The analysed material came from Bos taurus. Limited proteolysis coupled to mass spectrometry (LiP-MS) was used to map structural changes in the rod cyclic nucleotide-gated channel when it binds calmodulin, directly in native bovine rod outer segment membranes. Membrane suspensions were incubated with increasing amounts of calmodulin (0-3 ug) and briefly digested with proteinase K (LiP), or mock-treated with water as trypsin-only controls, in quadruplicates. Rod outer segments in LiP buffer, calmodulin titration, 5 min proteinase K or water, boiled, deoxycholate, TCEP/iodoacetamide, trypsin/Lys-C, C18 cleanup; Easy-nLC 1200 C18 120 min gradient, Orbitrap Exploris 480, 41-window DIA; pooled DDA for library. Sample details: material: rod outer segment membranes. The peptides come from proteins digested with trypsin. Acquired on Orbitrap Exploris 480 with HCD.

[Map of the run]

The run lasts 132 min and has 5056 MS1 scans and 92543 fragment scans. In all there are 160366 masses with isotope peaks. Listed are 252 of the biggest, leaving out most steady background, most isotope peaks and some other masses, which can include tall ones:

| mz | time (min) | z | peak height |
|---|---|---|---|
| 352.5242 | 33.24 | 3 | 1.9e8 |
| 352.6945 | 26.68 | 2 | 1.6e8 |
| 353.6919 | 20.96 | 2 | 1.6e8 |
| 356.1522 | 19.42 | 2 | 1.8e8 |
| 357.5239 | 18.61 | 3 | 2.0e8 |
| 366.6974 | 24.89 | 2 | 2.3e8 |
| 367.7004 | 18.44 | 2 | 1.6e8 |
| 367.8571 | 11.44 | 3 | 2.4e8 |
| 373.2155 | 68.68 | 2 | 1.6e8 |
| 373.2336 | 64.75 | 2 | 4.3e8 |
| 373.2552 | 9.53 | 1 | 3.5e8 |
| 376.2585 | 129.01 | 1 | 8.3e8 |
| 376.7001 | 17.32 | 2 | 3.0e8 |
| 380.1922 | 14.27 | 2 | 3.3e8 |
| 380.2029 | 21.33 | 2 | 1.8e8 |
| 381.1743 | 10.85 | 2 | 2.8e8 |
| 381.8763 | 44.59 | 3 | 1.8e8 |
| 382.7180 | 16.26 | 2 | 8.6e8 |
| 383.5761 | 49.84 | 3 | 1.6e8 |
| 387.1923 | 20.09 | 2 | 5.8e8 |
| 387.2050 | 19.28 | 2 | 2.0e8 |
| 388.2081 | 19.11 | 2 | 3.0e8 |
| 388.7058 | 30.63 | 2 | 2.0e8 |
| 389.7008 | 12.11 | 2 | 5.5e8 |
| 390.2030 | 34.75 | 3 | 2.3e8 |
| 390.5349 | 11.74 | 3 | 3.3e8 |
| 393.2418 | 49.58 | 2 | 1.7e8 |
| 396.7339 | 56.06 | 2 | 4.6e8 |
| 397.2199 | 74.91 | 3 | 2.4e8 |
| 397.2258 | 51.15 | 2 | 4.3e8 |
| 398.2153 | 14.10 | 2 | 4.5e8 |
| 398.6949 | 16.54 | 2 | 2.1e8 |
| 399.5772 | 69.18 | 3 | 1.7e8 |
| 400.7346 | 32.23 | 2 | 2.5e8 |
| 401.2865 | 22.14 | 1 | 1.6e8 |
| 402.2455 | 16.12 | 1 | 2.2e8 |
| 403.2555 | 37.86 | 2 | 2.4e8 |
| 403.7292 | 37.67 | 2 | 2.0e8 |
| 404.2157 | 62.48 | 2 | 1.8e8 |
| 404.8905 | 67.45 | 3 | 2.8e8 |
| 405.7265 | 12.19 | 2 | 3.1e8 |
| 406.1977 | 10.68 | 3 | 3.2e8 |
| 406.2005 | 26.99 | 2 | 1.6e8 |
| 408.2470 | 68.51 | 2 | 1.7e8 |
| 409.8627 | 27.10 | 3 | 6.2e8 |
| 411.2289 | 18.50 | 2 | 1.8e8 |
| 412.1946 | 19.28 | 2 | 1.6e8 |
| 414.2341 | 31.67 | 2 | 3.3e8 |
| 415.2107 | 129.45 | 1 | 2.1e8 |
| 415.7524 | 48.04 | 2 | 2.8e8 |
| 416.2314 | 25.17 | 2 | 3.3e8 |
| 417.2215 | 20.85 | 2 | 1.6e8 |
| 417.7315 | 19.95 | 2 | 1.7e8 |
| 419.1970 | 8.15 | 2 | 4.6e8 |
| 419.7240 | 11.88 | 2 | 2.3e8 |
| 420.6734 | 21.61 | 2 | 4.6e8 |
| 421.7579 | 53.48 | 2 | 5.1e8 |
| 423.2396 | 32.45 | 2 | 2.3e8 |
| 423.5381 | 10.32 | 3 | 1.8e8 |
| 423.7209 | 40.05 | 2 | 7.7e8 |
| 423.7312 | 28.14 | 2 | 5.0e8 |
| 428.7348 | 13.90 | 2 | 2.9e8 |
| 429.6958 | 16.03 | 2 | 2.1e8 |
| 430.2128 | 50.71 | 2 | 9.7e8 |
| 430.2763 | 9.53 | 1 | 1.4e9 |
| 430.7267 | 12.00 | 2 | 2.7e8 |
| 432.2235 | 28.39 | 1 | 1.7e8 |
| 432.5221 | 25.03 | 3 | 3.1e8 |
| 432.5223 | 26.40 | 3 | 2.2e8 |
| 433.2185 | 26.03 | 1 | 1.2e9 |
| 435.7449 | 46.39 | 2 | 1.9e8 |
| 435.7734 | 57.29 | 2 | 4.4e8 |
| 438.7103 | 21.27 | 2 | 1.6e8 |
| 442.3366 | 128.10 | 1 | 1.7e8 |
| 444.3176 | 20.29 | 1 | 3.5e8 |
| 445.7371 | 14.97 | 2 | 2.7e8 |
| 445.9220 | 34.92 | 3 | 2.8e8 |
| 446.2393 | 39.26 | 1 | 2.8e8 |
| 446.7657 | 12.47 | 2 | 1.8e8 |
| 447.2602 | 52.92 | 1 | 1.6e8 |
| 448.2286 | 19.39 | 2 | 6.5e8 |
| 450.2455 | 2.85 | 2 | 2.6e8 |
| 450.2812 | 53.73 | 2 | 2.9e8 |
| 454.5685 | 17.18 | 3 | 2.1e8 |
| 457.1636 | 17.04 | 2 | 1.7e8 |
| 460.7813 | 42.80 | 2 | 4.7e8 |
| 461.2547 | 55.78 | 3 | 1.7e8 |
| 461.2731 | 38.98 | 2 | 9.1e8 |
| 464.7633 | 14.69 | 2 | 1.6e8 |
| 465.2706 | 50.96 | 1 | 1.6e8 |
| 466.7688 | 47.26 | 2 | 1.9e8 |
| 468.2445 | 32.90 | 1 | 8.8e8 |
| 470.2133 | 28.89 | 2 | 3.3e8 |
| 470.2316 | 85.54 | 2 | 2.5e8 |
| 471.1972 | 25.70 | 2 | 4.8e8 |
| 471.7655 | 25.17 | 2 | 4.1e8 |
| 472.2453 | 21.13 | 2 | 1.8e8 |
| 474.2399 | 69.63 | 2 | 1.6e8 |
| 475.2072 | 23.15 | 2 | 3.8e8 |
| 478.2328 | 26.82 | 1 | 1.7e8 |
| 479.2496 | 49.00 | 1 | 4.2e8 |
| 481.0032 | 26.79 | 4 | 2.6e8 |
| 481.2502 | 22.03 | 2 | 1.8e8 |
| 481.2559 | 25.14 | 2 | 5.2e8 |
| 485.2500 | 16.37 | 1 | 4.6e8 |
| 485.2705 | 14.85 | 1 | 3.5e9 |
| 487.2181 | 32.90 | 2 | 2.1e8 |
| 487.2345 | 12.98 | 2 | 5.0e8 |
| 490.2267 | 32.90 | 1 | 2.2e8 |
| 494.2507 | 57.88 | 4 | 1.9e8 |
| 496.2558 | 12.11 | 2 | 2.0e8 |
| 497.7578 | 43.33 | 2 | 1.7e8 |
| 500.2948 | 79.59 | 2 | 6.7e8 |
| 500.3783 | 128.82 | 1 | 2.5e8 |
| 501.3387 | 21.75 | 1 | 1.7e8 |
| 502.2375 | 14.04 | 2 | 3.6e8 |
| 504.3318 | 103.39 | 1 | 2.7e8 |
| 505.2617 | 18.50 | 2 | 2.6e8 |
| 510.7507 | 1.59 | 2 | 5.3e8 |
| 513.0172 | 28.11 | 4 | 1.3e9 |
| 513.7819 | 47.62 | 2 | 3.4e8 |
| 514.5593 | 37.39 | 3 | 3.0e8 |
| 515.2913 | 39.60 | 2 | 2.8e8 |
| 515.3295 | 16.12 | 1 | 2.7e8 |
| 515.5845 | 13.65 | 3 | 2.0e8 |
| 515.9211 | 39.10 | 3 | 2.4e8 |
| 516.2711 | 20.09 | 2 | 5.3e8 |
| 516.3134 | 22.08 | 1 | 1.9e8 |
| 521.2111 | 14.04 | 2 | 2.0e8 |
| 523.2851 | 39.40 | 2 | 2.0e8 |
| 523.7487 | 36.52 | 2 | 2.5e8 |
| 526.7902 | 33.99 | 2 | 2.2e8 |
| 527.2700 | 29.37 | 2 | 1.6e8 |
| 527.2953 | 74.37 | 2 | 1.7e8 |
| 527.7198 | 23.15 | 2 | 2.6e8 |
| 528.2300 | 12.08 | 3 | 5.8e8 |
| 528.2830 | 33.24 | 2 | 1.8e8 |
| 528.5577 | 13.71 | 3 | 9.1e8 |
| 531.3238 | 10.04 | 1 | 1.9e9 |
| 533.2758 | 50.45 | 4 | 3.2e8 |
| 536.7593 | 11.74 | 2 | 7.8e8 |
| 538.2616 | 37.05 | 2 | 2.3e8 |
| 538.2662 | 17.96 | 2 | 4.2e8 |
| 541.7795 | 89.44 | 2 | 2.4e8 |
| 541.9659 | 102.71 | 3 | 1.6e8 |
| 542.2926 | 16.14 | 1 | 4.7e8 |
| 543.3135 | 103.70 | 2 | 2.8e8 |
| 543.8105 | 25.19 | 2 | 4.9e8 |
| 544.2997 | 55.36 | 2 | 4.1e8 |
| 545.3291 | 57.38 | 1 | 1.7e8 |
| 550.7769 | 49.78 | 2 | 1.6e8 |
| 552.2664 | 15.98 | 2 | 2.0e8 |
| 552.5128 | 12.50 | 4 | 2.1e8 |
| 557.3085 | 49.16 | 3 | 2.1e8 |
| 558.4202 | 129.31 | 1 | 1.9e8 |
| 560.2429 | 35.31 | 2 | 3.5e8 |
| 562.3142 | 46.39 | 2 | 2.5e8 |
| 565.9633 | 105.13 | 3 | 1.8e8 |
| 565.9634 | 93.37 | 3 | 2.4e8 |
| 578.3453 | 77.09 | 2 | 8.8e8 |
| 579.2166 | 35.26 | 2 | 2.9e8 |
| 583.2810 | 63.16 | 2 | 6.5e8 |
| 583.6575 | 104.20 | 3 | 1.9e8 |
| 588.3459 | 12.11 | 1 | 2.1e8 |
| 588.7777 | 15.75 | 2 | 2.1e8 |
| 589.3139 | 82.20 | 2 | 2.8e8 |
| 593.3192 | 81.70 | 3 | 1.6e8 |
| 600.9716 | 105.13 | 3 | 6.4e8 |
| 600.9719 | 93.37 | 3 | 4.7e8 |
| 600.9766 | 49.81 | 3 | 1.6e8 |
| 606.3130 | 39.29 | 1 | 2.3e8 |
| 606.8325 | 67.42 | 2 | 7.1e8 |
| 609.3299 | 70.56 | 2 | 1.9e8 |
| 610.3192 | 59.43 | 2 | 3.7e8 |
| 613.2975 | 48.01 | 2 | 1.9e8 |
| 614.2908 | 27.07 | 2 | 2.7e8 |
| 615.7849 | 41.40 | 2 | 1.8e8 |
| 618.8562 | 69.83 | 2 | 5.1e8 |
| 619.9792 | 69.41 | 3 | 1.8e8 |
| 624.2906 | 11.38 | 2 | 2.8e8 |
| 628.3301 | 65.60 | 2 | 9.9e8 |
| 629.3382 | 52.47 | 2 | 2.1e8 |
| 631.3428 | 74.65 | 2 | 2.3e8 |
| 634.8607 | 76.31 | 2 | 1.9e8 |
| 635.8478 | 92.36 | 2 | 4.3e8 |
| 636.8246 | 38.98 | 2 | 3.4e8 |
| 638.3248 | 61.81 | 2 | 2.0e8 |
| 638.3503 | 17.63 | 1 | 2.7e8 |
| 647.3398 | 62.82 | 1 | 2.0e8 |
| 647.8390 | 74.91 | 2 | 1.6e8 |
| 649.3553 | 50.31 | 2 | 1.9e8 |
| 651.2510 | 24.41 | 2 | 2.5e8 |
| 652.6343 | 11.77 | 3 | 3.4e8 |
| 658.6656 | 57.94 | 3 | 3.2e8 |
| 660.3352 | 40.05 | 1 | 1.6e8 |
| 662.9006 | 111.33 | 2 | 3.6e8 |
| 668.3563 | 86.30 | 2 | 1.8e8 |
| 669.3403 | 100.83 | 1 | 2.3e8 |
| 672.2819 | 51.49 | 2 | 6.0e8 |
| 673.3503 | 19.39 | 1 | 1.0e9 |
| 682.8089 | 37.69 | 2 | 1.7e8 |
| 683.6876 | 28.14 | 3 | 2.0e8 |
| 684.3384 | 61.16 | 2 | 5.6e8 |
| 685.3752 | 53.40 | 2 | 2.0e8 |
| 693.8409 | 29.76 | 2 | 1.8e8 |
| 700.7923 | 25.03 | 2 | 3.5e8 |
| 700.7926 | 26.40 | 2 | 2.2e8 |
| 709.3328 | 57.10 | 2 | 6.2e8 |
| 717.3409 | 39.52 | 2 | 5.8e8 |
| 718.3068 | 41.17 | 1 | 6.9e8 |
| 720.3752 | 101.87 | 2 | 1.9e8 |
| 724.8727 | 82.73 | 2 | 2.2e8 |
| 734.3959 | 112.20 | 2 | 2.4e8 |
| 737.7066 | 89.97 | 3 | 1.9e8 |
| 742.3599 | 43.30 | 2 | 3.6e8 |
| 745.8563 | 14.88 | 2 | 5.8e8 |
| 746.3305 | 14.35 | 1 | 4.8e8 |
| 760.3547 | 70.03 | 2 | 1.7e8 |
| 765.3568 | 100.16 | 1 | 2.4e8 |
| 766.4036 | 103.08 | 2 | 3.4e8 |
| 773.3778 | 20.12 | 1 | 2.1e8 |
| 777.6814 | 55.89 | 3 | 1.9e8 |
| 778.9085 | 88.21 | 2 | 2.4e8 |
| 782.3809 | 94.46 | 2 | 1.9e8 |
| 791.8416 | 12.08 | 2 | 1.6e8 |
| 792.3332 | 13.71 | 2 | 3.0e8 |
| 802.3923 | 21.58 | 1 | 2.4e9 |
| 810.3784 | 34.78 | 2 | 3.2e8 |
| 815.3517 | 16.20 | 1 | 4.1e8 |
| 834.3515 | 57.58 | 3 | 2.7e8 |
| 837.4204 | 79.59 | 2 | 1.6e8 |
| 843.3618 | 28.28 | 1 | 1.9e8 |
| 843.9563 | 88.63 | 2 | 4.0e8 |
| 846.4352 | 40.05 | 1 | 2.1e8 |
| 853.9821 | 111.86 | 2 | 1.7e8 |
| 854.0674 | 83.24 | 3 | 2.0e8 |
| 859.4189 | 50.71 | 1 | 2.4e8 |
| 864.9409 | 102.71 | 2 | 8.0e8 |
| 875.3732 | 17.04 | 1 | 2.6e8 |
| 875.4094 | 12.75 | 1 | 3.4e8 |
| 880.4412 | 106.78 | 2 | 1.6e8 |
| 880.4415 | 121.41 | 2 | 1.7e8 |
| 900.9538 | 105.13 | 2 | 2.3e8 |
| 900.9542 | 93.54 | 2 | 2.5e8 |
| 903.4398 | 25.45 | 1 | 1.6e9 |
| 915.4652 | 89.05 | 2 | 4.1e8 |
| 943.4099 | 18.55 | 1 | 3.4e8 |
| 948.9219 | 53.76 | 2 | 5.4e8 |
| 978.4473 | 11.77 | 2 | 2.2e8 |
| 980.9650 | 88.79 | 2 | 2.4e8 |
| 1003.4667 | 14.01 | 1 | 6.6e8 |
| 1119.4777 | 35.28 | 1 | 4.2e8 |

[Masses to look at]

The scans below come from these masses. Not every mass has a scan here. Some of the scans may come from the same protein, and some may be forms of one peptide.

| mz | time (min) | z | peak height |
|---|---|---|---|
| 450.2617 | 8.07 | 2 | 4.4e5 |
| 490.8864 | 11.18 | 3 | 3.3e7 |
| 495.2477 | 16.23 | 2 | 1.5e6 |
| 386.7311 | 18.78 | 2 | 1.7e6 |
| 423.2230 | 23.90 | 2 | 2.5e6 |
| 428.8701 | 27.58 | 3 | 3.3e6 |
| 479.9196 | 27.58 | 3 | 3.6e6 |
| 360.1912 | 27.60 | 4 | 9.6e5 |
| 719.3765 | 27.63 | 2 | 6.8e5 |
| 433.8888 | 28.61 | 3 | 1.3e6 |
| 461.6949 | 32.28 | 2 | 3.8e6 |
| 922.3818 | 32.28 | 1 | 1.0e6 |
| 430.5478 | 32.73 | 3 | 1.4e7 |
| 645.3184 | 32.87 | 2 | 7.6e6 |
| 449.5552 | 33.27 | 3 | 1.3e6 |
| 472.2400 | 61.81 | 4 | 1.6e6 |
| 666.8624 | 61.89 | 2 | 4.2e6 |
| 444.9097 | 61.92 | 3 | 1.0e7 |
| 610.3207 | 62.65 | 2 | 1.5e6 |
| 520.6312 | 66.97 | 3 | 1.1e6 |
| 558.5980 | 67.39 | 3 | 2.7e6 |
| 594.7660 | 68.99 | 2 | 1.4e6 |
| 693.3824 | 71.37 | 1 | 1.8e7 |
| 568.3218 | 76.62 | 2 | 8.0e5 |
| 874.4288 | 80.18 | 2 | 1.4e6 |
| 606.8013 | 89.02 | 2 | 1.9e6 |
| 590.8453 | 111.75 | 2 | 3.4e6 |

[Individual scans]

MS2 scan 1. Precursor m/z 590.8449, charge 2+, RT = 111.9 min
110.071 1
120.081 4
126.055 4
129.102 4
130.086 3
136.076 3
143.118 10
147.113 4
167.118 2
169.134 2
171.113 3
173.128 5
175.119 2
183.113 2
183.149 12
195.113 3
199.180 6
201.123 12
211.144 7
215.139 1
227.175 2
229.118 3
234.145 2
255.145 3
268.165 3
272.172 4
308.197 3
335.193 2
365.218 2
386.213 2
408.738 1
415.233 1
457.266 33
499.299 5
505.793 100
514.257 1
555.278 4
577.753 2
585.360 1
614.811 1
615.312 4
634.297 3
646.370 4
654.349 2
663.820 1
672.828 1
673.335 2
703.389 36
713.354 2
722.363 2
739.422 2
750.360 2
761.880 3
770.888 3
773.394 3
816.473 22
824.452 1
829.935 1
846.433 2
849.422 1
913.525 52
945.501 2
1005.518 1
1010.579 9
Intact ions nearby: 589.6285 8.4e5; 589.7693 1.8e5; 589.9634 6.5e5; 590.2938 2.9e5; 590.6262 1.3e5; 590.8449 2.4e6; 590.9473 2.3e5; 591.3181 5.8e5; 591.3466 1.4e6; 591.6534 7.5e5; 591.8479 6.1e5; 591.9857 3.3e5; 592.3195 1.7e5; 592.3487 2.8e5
Sequences that fit:
* GLPPLGFLNPR [0.99]
Source protein: Tripeptidyl-peptidase 1 (TPP1, Q0V8B6)
Explained peaks: 120.081: immonium F | 143.118: a2 | 167.118: int. PP-CO | 171.113: b2 | 175.119: y1 | 183.149: int. LP-CO | 195.113: int. PP | 211.144: int. LP | 255.145: y2-NH3 | 268.165: b3 | 272.172: y2 | 308.197: int. LPP | 365.218: b4 | 386.213: y3 | 408.738: y7²⁺ | 415.233: int. PLGF | 457.266: y8²⁺ | 499.299: y4 | 505.793: y9²⁺ | 646.370: y5 | 703.389: y6 | 816.473: y7 | 913.525: y8 | 1010.579: y9

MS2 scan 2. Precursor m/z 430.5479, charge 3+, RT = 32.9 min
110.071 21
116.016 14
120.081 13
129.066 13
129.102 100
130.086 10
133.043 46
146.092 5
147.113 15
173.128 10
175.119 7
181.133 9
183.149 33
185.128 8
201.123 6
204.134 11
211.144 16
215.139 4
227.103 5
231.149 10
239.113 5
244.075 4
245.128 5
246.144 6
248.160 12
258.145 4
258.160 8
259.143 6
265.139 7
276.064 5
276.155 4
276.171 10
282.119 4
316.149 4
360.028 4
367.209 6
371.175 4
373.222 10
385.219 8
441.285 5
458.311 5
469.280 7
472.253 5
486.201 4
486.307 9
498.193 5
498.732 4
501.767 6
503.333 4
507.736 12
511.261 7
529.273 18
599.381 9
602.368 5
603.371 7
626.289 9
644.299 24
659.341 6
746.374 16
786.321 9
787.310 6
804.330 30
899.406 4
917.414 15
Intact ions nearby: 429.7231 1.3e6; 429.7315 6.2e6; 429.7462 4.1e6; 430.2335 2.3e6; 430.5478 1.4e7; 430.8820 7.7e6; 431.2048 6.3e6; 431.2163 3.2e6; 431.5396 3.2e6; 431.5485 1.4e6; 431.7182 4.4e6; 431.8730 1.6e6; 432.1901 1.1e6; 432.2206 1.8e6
Sequences that fit:
* KFPLC(+57.02)DGSHTK [0.99]
Source protein: CDGSH iron-sulfur domain-containing protein 1 (CISD1, Q3ZBU2)
Explained peaks: 110.071: immonium H | 120.081: immonium F | 129.102: y1-H2O | 130.086: y1-NH3 | 133.043: immonium C(cam) | 147.113: y1 | 183.149: int. PL-CO | 211.144: int. PL | 239.113: int. HT | 245.128: int. FP | 248.160: y2 | 258.160: b2-H2O | 259.143: b2-NH3 | 265.139: y5²⁺ | 276.064: int. C(+57.02)D | 276.171: b2 | 282.119: int. GSH | 367.209: y3-H2O | 371.175: int. PLC(+57.02) | 373.222: b3 | 385.219: y3 | 458.311: a4 | 469.280: b4-NH3 | 472.253: y4 | 486.201: int. PLC(+57.02)D | 486.307: b4 | 498.732: y9-H2O²⁺ | 507.736: y9²⁺ | 511.261: y5-H2O | 529.273: y5 | 626.289: y6-H2O | 644.299: y6 | 786.321: y7-H2O | 787.310: y7-NH3 | 804.330: y7 | 899.406: y8-H2O | 917.414: y8

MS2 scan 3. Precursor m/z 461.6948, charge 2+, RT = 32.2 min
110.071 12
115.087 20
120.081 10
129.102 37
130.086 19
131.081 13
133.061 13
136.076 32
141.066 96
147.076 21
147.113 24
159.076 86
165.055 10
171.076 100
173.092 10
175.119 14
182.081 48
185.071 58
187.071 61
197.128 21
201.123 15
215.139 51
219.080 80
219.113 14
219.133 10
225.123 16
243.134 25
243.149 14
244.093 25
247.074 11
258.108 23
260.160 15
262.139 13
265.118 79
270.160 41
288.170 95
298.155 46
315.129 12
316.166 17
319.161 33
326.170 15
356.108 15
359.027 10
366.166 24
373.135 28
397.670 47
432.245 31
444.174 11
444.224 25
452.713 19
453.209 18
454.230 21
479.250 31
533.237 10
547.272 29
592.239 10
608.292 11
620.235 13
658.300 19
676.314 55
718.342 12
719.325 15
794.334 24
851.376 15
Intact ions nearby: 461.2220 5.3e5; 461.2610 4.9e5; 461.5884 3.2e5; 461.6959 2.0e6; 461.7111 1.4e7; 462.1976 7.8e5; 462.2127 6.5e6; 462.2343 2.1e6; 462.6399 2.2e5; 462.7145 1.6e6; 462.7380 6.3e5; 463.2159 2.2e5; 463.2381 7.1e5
Sequences that fit:
* DMEDLGDK [0.99]
Source protein: CDGSH iron-sulfur domain-containing protein 1 (CISD1, Q3ZBU2)
Explained peaks: 129.102: y1-H2O | 130.086: y1-NH3 | 147.113: y1 | 219.080: a2 | 247.074: b2 | 262.139: y2 | 319.161: y3 | 432.245: y4 | 547.272: y5 | 658.300: y6-H2O | 676.314: y6

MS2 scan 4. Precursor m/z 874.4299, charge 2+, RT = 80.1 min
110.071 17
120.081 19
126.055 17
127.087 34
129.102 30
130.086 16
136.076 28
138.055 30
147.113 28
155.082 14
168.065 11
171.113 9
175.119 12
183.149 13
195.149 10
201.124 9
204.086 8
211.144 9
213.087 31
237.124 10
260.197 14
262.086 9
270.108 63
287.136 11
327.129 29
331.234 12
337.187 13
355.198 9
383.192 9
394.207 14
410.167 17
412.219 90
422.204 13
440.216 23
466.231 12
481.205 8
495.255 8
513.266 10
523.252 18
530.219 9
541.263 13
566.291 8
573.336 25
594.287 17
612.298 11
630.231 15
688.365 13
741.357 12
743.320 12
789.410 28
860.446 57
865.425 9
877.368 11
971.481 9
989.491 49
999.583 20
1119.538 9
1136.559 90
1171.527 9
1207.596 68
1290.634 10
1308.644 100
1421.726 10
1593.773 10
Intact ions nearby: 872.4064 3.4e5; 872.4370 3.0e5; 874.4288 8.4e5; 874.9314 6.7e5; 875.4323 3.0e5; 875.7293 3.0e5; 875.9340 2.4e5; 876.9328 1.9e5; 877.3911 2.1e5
Sequences that fit:
* GPDGLTAFEATDNQAIK [0.99]
Source protein: Myotrophin (MTPN, Q3T0F7)
Explained peaks: 120.081: immonium F | 127.087: a2 | 129.102: y1-H2O | 130.086: y1-NH3 | 147.113: y1 | 155.082: b2 | 171.113: int. GL | 213.087: int. PD | 260.197: y2 | 270.108: b3 | 327.129: b4 | 331.234: y3 | 383.192: int. PDGL | 412.219: a5 | 422.204: b5-H2O | 440.216: b5 | 513.266: a6 | 523.252: b6-H2O | 541.263: b6 | 573.336: y5 | 594.287: b7-H2O | 612.298: b7 | 688.365: y6 | 741.357: b8-H2O | 789.410: y7 | 860.446: y8 | 865.425: precursor-H2O²⁺ | 971.481: y9-H2O | 989.491: y9 | 1119.538: y10-NH3 | 1136.559: y10 | 1207.596: y11 | 1290.634: y12-H2O | 1308.644: y12 | 1421.726: y13 | 1593.773: y15

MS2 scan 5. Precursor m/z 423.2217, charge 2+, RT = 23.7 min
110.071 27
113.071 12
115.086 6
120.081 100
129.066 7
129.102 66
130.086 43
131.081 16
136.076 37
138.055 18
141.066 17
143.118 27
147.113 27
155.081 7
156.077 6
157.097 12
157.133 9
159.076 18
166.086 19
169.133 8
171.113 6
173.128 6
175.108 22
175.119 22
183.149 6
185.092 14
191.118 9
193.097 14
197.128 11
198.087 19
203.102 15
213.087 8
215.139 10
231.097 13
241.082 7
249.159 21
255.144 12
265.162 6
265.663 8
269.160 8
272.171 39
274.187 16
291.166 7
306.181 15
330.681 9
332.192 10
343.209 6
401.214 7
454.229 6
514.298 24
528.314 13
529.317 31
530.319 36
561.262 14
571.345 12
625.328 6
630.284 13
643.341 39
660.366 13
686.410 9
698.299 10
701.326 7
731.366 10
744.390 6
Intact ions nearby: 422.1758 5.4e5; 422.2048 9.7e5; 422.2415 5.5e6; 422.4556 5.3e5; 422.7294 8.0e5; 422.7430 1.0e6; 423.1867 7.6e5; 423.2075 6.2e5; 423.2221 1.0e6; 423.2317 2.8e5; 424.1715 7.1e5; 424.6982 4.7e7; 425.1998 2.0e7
Sequences that fit:
* TTEIEPR [0.99]
Source protein: EPM2A interacting protein 1 (EPM2AIP1, A0AAA9T2N9)
Explained peaks: 175.108: a2 | 175.119: y1 | 185.092: b2-H2O | 203.102: b2 | 255.144: y2-NH3 | 272.171: y2 | 401.214: y3 | 514.298: y4 | 625.328: y5-H2O | 643.341: y5 | 744.390: y6

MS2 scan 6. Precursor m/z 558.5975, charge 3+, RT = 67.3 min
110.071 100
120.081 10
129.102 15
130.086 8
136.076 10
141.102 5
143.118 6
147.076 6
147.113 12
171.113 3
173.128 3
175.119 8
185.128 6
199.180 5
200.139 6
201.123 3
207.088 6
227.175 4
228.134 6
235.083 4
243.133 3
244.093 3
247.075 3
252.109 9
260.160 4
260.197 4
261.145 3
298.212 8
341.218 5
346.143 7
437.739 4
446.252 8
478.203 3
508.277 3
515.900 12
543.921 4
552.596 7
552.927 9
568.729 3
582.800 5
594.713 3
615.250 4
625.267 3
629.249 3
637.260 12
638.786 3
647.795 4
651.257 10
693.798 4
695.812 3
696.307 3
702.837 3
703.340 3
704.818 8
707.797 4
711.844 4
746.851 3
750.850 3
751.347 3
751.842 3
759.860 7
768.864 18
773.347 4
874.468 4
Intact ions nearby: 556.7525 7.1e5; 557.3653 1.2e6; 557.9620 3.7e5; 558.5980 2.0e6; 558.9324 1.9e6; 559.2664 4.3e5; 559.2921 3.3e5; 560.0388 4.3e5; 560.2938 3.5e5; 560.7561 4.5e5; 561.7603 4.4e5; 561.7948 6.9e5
Sequences that fit:
* HNEETGDNVGPLIIK + a calcium ion in place of two protons (+37.947 Da) (site open) [0.90]
Source protein: CDGSH iron-sulfur domain-containing protein 1 (CISD1, Q3ZBU2)
Explained peaks: 110.071: immonium H | 129.102: y1-H2O | 130.086: y1-NH3 | 147.113: y1 | 199.180: int. LI-CO | 227.175: int. LI | 235.083: b2-NH3 | 244.093: int. NE | 252.109: b2 | 260.197: y2 | 552.596: precursor-H2O³⁺ | 552.927: precursor-NH3³⁺ | 582.800: y11²⁺ | 594.713: b11²⁺ | 651.257: b12²⁺ | 702.837: y13-H2O²⁺ | 703.340: y13-H2O²⁺ M+1 | 707.797: b13²⁺ | 711.844: y13²⁺ | 759.860: y14-H2O²⁺ | 768.864: y14²⁺

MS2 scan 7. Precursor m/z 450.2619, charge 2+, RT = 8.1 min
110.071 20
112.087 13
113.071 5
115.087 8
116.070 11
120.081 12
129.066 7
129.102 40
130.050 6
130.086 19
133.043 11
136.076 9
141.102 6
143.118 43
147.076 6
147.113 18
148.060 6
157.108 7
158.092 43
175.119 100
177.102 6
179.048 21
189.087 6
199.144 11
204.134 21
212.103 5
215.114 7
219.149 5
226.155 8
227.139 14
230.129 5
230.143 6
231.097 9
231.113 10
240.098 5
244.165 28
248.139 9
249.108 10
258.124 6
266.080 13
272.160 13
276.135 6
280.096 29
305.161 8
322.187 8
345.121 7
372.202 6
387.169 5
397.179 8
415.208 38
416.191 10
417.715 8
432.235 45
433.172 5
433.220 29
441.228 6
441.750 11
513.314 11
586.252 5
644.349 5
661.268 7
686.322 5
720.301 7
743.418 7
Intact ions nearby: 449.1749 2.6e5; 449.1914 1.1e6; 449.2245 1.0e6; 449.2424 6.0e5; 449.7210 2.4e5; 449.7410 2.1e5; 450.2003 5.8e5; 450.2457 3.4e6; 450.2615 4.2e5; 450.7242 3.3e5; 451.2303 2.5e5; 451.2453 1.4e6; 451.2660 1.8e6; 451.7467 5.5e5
Sequences that fit:
* RVVGQQGR [0.60]
* GARSVSPPK at M+1 [0.05]
* something unlisted [0.35]
More than one peptide fits the precursor and some of the fragments.
Source protein: Tripeptidyl-peptidase 1 (TPP1, Q0V8B6), if the peptide is right
Explained peaks, assuming the first: 112.087: immonium R-NH3 | 157.108: y1-H2O | 158.092: y1-NH3 | 175.119: y1 | 215.114: y2-NH3 | 441.750: precursor-NH3²⁺ | 644.349: y6 | 743.418: y7

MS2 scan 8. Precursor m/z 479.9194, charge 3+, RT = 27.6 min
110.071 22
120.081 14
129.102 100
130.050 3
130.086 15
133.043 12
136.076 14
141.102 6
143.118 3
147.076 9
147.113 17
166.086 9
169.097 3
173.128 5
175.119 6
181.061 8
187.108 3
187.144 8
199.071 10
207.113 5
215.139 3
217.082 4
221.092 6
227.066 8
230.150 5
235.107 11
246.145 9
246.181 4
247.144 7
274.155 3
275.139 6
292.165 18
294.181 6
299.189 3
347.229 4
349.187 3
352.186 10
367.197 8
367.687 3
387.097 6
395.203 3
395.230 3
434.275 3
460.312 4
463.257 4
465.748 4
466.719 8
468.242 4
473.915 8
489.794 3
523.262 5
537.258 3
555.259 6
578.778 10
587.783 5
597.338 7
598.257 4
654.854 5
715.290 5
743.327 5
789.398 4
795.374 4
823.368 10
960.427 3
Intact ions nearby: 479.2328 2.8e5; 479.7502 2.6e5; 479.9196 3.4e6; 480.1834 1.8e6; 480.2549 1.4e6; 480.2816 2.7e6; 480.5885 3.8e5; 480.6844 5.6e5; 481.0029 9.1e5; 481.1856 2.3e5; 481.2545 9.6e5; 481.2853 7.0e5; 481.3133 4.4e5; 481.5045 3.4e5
Sequences that fit:
* EDSQRPGAHLTVK [0.99]
Source protein: Heterogeneous nuclear ribonucleoprotein A1 (HNRNPA1, P09867)
Explained peaks: 110.071: immonium H | 129.102: y1-H2O | 130.086: y1-NH3 | 147.113: y1 | 217.082: a2 | 227.066: b2-H2O | 246.181: y2 | 299.189: y5²⁺ | 347.229: y3 | 460.312: y4 | 473.915: precursor-H2O³⁺ | 489.794: y9²⁺ | 537.258: b10-H2O²⁺ | 587.783: b11-H2O²⁺ | 597.338: y11²⁺ | 598.257: b5-H2O | 654.854: y12²⁺ | 823.368: b8-H2O | 960.427: b9-H2O

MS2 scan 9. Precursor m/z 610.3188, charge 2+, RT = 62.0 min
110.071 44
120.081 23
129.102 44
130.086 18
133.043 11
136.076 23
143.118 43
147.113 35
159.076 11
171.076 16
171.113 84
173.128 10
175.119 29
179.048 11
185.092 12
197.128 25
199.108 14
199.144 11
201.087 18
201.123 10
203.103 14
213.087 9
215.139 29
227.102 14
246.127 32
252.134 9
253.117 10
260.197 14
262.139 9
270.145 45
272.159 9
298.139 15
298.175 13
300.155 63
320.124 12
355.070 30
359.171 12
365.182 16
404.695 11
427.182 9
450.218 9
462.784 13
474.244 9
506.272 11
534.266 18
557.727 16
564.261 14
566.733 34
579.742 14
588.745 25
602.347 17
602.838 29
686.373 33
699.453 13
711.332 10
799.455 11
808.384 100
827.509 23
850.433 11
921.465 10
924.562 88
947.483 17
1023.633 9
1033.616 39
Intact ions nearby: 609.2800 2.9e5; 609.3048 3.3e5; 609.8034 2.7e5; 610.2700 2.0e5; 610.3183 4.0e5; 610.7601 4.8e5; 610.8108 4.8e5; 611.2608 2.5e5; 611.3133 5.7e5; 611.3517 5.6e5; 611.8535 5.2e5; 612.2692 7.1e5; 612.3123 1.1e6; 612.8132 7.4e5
Sequences that fit:
* PEGHLPEAELK [0.75]
* something unlisted [0.25]
Source protein: AHNAK nucleoprotein 2 (AHNAK2, A0A3Q1MK97), if the peptide is right
Explained peaks: 110.071: immonium H | 129.102: y1-H2O | 130.086: y1-NH3 | 147.113: y1 | 199.108: a2 | 227.102: b2 | 260.197: y2 | 506.272: a5 | 534.266: b5 | 686.373: y6 | 799.455: y7

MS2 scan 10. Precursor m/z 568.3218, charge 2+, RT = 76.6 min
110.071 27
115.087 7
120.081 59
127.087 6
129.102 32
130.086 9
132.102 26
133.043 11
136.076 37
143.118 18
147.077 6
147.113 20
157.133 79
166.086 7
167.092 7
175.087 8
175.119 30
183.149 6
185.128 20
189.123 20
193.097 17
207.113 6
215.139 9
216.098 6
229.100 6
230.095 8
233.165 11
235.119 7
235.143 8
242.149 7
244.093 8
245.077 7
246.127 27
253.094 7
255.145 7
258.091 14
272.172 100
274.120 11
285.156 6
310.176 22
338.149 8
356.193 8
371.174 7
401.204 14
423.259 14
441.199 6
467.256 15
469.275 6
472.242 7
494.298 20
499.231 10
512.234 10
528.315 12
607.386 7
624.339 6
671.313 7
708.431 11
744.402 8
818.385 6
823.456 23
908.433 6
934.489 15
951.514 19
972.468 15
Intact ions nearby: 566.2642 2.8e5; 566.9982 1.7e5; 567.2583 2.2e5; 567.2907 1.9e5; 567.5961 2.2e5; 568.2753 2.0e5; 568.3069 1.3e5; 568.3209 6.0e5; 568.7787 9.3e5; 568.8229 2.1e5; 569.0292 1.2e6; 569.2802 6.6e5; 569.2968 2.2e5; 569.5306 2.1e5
Sequences that fit:
* ALNTELALYK [0.95]
Source protein: Centrosomal protein CCDC61 (CCDC61, A0A3Q1LU01)
Explained peaks: 129.102: y1-H2O | 130.086: y1-NH3 | 136.076: immonium Y | 147.113: y1 | 157.133: a2 | 185.128: b2 | 310.176: y2 | 423.259: y3 | 467.256: y8-H2O²⁺ | 494.298: y4 | 512.234: b5-NH3 | 607.386: y5 | 624.339: b6-H2O | 934.489: y8-NH3 | 951.514: y8

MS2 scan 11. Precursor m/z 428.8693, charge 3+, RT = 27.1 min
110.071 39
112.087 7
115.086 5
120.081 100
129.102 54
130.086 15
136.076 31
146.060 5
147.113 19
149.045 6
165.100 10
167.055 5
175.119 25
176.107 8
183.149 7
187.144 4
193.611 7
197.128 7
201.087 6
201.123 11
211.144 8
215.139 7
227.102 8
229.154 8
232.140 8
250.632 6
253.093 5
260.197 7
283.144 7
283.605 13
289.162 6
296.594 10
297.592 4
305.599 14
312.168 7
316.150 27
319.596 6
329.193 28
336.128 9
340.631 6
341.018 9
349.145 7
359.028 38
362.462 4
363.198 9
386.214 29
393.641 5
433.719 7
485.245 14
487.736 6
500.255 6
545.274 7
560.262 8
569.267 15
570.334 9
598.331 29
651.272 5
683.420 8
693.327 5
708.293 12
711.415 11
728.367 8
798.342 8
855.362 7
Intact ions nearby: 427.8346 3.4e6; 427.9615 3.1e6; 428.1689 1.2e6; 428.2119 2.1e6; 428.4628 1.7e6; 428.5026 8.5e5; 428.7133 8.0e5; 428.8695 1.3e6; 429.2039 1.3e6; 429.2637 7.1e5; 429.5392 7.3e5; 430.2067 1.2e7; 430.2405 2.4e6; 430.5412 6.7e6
Sequences that fit: unidentified

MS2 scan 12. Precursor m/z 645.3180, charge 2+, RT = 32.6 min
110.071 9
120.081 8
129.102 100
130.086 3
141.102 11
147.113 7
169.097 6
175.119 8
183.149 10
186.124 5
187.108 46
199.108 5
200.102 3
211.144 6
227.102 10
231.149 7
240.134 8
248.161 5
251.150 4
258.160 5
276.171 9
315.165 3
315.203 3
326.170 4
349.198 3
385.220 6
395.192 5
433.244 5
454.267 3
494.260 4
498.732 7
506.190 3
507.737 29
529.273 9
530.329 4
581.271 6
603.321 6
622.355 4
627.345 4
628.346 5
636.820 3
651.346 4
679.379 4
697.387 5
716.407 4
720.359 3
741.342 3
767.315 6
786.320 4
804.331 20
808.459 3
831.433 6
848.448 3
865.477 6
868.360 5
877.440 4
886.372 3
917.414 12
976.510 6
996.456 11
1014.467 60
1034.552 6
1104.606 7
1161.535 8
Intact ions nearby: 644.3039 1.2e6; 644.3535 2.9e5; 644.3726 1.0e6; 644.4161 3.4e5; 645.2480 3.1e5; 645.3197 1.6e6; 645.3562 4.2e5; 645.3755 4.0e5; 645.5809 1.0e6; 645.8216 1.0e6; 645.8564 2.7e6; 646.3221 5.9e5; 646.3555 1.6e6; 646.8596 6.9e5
Same neutral mass as scan 2, in a different charge state and at about the same time. Recurring here: scan 2's b2, y1, y2, y3, y5, y7, y8 and y9²⁺.
Sequences that fit:
* KFPLC(+57.02)DGSHTK [0.99]
Source protein: CDGSH iron-sulfur domain-containing protein 1 (CISD1, Q3ZBU2)
Explained peaks: 110.071: immonium H | 120.081: immonium F | 129.102: y1-H2O | 130.086: y1-NH3 | 147.113: y1 | 248.161: y2 | 258.160: b2-H2O | 276.171: b2 | 385.220: y3 | 498.732: y9-H2O²⁺ | 507.737: y9²⁺ | 529.273: y5 | 581.271: y10²⁺ | 786.320: y7-H2O | 804.331: y7 | 917.414: y8 | 996.456: y9-H2O | 1014.467: y9 | 1161.535: y10

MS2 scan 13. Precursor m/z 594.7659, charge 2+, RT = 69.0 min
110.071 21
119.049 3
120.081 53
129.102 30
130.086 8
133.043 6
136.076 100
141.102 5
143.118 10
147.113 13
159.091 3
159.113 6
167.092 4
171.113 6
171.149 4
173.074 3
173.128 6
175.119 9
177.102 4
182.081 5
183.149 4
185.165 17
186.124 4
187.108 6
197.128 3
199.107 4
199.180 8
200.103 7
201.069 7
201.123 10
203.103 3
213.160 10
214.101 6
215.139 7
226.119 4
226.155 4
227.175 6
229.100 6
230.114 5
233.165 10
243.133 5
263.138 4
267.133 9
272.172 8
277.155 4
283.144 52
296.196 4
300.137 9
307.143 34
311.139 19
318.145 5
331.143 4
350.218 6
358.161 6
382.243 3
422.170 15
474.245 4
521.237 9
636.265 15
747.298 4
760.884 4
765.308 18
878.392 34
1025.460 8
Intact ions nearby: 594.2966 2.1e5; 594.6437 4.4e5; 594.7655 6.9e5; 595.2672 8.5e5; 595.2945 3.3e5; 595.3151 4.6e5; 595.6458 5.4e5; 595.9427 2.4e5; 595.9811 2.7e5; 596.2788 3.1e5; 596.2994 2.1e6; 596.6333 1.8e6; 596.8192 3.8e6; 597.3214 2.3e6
Sequences that fit:
* YFLEDVDC(+57.02)K [0.99]
Source protein: Protein kinase C delta type (PRKCD, A0A3Q1MRR6)
Explained peaks: 120.081: immonium F | 129.102: y1-H2O | 130.086: y1-NH3 | 133.043: immonium C(cam) | 136.076: immonium Y | 147.113: y1 | 215.139: int. LE-CO | 243.133: int. LE | 283.144: a2 | 307.143: y2 | 311.139: b2 | 358.161: int. LED | 422.170: y3 | 521.237: y4 | 636.265: y5 | 747.298: y6-H2O | 765.308: y6 | 878.392: y7 | 1025.460: y8

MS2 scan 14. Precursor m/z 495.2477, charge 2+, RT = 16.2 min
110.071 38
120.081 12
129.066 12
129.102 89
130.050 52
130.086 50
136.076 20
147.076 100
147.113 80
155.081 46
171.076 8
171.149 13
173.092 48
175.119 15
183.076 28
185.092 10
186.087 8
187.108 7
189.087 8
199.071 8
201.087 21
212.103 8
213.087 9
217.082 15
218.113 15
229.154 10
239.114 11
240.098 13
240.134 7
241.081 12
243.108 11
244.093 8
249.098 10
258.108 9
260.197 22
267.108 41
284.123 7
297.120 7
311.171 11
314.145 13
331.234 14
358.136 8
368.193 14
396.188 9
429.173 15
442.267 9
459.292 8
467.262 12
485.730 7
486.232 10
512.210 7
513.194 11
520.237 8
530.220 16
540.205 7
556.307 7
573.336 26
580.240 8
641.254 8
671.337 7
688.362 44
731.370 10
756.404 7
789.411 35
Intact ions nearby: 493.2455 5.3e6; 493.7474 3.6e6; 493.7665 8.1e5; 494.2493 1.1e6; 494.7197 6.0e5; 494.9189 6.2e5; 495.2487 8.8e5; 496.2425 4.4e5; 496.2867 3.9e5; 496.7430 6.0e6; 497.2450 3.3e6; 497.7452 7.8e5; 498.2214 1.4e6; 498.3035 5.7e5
Compared with scan 4, the neutral mass is about 758.36 Da lighter. The peaks in common include that scan's y1, y2, y3, y5, y6 and y7.
Sequences that fit:
* EATDNQAIK [0.99]
Source protein: Myotrophin (MTPN, Q3T0F7)
Explained peaks: 129.102: y1-H2O | 130.086: y1-NH3 | 147.113: y1 | 173.092: a2 | 183.076: b2-H2O | 201.087: b2 | 260.197: y2 | 284.123: b3-H2O | 314.145: int. NQA | 331.234: y3 | 358.136: int. DNQ | 429.173: int. DNQA | 442.267: y4-NH3 | 459.292: y4 | 513.194: b5-H2O | 556.307: y5-NH3 | 573.336: y5 | 641.254: b6-H2O | 671.337: y6-NH3 | 688.362: y6 | 789.411: y7

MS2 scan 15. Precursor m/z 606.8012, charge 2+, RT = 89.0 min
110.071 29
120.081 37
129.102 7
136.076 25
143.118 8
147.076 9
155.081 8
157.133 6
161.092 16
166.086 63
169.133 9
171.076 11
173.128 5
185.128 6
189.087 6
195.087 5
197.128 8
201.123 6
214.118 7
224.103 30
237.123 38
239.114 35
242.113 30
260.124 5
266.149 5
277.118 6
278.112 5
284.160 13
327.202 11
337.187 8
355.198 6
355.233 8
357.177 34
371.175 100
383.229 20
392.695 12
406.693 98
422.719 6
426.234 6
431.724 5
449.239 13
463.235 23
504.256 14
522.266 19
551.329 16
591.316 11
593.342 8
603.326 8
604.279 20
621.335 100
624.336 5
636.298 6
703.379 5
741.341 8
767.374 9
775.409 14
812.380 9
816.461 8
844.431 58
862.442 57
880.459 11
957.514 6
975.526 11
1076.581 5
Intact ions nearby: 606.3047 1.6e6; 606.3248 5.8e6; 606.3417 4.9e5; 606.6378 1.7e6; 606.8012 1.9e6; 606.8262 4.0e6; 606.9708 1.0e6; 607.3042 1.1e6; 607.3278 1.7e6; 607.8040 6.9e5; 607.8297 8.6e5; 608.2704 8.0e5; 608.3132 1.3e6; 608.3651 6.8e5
Sequences that fit: no confident match

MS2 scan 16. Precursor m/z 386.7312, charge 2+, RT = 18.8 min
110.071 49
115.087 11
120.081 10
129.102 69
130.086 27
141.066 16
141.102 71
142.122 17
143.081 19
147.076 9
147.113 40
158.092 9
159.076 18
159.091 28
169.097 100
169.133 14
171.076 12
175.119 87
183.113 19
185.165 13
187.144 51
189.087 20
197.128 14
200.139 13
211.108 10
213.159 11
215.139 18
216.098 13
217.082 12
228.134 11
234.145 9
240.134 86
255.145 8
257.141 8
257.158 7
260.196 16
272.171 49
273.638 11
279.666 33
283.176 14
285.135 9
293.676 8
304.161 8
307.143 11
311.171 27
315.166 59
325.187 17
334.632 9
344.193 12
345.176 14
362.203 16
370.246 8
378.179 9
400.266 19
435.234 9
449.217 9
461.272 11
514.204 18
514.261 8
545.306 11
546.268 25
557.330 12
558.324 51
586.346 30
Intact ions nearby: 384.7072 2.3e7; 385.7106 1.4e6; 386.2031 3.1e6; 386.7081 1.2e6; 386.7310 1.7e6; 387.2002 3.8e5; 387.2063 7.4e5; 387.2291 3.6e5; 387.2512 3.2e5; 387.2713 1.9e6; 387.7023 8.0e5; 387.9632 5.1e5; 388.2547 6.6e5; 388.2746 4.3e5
Sequences that fit:
* ITPVQSK [0.98]
Source protein: Adenylate kinase 4, mitochondrial (AK4, Q0VCP1)
Explained peaks: 129.102: y1-H2O | 130.086: y1-NH3 | 147.113: y1 | 187.144: a2 | 197.128: b2-H2O | 215.139: b2 | 234.145: y2 | 279.666: y5²⁺ | 315.166: int. VQS | 325.187: int. PVQ | 344.193: y3-H2O | 345.176: y3-NH3 | 362.203: y3 | 461.272: y4 | 558.324: y5

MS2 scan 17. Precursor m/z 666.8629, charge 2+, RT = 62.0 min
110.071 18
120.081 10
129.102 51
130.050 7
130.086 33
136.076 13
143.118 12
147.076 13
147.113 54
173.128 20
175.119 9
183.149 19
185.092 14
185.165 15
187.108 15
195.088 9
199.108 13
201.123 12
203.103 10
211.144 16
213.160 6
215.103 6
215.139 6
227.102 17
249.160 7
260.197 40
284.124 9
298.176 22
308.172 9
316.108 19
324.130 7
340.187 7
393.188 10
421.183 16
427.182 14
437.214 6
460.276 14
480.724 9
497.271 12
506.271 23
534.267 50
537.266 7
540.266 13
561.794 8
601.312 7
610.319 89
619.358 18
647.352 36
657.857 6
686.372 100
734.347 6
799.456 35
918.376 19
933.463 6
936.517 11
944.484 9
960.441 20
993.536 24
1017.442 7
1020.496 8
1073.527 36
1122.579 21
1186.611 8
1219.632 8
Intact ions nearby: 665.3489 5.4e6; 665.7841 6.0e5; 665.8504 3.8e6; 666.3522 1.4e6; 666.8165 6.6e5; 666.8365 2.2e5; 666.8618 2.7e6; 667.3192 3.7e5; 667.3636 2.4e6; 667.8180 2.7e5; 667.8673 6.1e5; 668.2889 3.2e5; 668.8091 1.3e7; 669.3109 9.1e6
Sequences that fit:
* LPEGHLPEAELK [0.99]
Source protein: AHNAK nucleoprotein 2 (AHNAK2, A0A3Q1MK97)
Explained peaks: 110.071: immonium H | 129.102: y1-H2O | 130.086: y1-NH3 | 147.113: y1 | 183.149: a2 | 195.088: int. GH | 199.108: int. PE-CO | 211.144: b2 | 227.102: int. PE | 260.197: y2 | 284.124: int. PEG | 308.172: int. GHL | 324.130: int. EGH | 340.187: b3 | 421.183: int. PEGH | 427.182: int. PEAE | 437.214: int. EGHL | 460.276: y4 | 497.271: y9²⁺ | 506.271: a5 | 534.267: b5 | 537.266: b10²⁺ | 540.266: int. PEAEL | 561.794: y10²⁺ | 601.312: y11-H2O²⁺ | 610.319: y11²⁺ | 619.358: a6 | 647.352: b6 | 657.857: precursor-H2O²⁺ | 686.372: y6 | 799.456: y7 | 936.517: y8 | 944.484: b9 | 993.536: y9 | 1073.527: b10 | 1122.579: y10 | 1186.611: b11 | 1219.632: y11

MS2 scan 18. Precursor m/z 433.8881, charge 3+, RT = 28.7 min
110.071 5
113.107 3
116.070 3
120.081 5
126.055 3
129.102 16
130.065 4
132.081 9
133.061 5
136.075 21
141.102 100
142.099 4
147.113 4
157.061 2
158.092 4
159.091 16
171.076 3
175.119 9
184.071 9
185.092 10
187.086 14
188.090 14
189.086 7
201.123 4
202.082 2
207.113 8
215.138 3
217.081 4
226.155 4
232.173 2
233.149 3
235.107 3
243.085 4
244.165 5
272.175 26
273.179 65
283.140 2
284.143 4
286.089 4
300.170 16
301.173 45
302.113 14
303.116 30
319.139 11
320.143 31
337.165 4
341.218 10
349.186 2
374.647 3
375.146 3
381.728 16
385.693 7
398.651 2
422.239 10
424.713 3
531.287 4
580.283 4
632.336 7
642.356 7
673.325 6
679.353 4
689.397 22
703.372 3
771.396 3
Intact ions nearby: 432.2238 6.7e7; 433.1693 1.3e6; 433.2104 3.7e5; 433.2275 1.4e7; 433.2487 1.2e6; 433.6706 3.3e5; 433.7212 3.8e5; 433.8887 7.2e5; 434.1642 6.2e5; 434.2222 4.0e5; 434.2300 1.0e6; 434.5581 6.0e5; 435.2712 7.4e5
Sequences that fit:
* SESPKEPEQLR [0.30]
* something unlisted [0.70]
Source protein: Heterogeneous nuclear ribonucleoprotein A1 (HNRNPA1, P09867), if the peptide is right
Explained peaks: 158.092: y1-NH3 | 175.119: y1 | 189.086: a2 | 217.081: b2 | 642.356: y5 | 771.396: y6

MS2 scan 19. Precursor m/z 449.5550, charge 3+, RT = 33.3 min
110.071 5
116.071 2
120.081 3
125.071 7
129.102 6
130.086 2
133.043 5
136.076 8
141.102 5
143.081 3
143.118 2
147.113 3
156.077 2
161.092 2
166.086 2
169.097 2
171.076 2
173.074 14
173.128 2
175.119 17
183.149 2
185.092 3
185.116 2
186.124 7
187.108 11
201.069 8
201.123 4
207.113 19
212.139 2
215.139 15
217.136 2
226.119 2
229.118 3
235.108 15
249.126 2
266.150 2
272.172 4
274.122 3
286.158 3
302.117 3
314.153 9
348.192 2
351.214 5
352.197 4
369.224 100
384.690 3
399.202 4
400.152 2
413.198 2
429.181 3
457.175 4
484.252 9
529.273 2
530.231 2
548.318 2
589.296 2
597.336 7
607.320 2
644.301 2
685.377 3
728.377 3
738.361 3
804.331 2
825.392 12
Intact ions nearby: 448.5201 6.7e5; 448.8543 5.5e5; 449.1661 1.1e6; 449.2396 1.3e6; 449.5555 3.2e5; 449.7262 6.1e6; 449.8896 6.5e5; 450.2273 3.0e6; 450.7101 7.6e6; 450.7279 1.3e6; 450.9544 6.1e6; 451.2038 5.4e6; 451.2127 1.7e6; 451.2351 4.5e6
Sequences that fit:
* (+57.02)-KFPLC(+57.02)DGSHTK [0.25]
* K(+57.02)FPLC(+57.02)DGSHTK [0.15]
* something unlisted [0.60]
These differ only in where the modification sits.
Source protein: CDGSH iron-sulfur domain-containing protein 1 (CISD1, Q3ZBU2), if the peptide is right
Explained peaks, assuming the first: 110.071: immonium H | 116.071: y2-NH3²⁺ | 120.081: immonium F | 129.102: y1-H2O | 130.086: y1-NH3 | 133.043: immonium C(cam) | 147.113: y1 | 186.124: b1 | 207.113: b3-NH3²⁺ | 272.172: b4²⁺ | 529.273: y5 | 644.301: y6 | 804.331: y7

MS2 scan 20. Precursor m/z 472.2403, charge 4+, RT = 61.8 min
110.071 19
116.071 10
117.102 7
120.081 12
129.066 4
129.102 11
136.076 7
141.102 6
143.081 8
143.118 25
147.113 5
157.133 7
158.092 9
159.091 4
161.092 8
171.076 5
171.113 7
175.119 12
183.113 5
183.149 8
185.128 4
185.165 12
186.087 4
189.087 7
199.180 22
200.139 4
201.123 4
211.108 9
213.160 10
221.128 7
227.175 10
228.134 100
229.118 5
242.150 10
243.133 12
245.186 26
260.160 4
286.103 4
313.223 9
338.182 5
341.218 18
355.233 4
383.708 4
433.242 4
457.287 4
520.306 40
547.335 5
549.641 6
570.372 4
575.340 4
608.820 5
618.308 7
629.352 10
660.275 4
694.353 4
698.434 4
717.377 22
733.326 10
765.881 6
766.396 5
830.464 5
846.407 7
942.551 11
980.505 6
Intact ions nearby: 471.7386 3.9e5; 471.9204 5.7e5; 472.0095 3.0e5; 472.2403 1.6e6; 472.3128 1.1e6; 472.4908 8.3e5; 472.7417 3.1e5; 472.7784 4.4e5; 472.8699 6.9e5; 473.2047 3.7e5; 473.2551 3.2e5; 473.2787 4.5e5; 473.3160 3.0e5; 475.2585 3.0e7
Sequences that fit:
* AVNAGGEAHVDVHGIHFR [0.90]
Source protein: Malectin (MLEC, A0AAA9TDE9)
Explained peaks: 110.071: immonium H | 120.081: immonium F | 143.118: a2 | 158.092: y1-NH3 | 171.113: b2 | 175.119: y1 | 338.182: b4-H2O | 383.708: y6²⁺ | 433.242: y7²⁺ | 608.820: y10²⁺ | 629.352: y5 | 765.881: y14²⁺ | 980.505: y8

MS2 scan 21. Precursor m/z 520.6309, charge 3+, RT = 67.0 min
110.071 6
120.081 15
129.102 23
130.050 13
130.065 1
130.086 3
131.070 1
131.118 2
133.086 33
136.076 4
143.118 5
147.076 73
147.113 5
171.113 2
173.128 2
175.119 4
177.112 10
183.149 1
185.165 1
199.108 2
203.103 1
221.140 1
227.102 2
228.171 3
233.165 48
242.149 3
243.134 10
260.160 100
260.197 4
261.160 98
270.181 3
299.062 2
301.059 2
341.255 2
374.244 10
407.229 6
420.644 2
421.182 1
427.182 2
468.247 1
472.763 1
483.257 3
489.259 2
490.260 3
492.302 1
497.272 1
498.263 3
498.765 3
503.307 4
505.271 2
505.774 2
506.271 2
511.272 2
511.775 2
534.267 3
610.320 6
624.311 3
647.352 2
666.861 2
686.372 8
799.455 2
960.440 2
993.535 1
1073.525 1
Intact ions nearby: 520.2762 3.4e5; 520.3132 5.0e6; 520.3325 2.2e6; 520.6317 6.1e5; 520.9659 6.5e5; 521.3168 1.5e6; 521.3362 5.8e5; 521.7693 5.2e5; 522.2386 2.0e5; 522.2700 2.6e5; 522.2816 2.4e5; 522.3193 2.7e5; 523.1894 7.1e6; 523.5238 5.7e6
Compared with scan 17, the neutral mass is about 227.16 Da heavier. Recurring here: that scan's y1, y2, y6, y7, y9, y9²⁺ and y11²⁺.
Sequences that fit:
* VKLPEGHLPEAELK [0.90]
Source protein: AHNAK nucleoprotein 2 (AHNAK2, A0A3Q1MK97)
Explained peaks: 110.071: immonium H | 129.102: y1-H2O | 130.086: y1-NH3 | 147.113: y1 | 228.171: b2 | 260.197: y2 | 341.255: b3 | 497.272: y9²⁺ | 610.320: y11²⁺ | 666.861: y12²⁺ | 686.372: y6 | 799.455: y7 | 993.535: y9

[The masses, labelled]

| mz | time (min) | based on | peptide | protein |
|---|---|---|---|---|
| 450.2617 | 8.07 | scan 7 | RVVGQQGR (uncertain) | TPP1, if the peptide is right |
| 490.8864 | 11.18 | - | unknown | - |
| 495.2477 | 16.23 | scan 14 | EATDNQAIK | MTPN |
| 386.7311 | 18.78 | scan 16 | ITPVQSK | AK4 |
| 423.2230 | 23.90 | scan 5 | TTEIEPR | EPM2AIP1 |
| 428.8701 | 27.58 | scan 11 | unknown | - |
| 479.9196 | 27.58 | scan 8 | EDSQRPGAHLTVK | HNRNPA1 |
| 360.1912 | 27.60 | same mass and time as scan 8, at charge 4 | EDSQRPGAHLTVK | HNRNPA1 |
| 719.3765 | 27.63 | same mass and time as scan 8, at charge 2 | EDSQRPGAHLTVK | HNRNPA1 |
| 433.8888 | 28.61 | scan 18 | SESPKEPEQLR (only a guess) | HNRNPA1, if the peptide is right |
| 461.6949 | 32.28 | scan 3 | DMEDLGDK | CISD1 |
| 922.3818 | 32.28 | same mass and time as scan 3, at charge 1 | DMEDLGDK | CISD1 |
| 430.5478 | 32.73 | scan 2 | KFPLC(+57.02)DGSHTK | CISD1 |
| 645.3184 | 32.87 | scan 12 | KFPLC(+57.02)DGSHTK | CISD1 |
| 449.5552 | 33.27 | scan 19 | (+57.02)-KFPLC(+57.02)DGSHTK (only a guess) | CISD1, if the peptide is right |
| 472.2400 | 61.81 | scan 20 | AVNAGGEAHVDVHGIHFR | MLEC |
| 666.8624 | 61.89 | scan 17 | LPEGHLPEAELK | AHNAK2 |
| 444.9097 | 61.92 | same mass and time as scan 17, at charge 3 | LPEGHLPEAELK | AHNAK2 |
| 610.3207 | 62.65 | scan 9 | PEGHLPEAELK (uncertain) | AHNAK2, if the peptide is right |
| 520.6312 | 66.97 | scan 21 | VKLPEGHLPEAELK | AHNAK2 |
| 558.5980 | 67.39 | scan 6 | HNEETGDNVGPLIIK with a calcium ion in place of two protons (+37.947 Da); the site is not settled | CISD1 |
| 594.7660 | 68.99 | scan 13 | YFLEDVDC(+57.02)K | PRKCD |
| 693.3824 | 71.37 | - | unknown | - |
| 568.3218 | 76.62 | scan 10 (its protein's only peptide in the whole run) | ALNTELALYK | CCDC61 (rests on one peptide) |
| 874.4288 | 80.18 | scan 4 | GPDGLTAFEATDNQAIK | MTPN |
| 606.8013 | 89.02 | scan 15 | unknown | - |
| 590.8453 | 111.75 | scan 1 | GLPPLGFLNPR | TPP1 |

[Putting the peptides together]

- Scans 2, 3, 6 and 12: 3 peptides of CDGSH iron-sulfur domain-containing protein 1 (CISD1, Q3ZBU2). These scans cover residues 59-66 and 77-102 of its 106 residues. Scan 19 may belong here too.
- Scans 4 and 14: 2 peptides of Myotrophin (MTPN, Q3T0F7). These scans cover residues 98-114 of its 118 residues.
- Scans 17 and 21: 2 peptides of AHNAK nucleoprotein 2 (AHNAK2, A0A3Q1MK97). These scans cover residues 568-581 of its 5697 residues. Scan 9 may belong here too.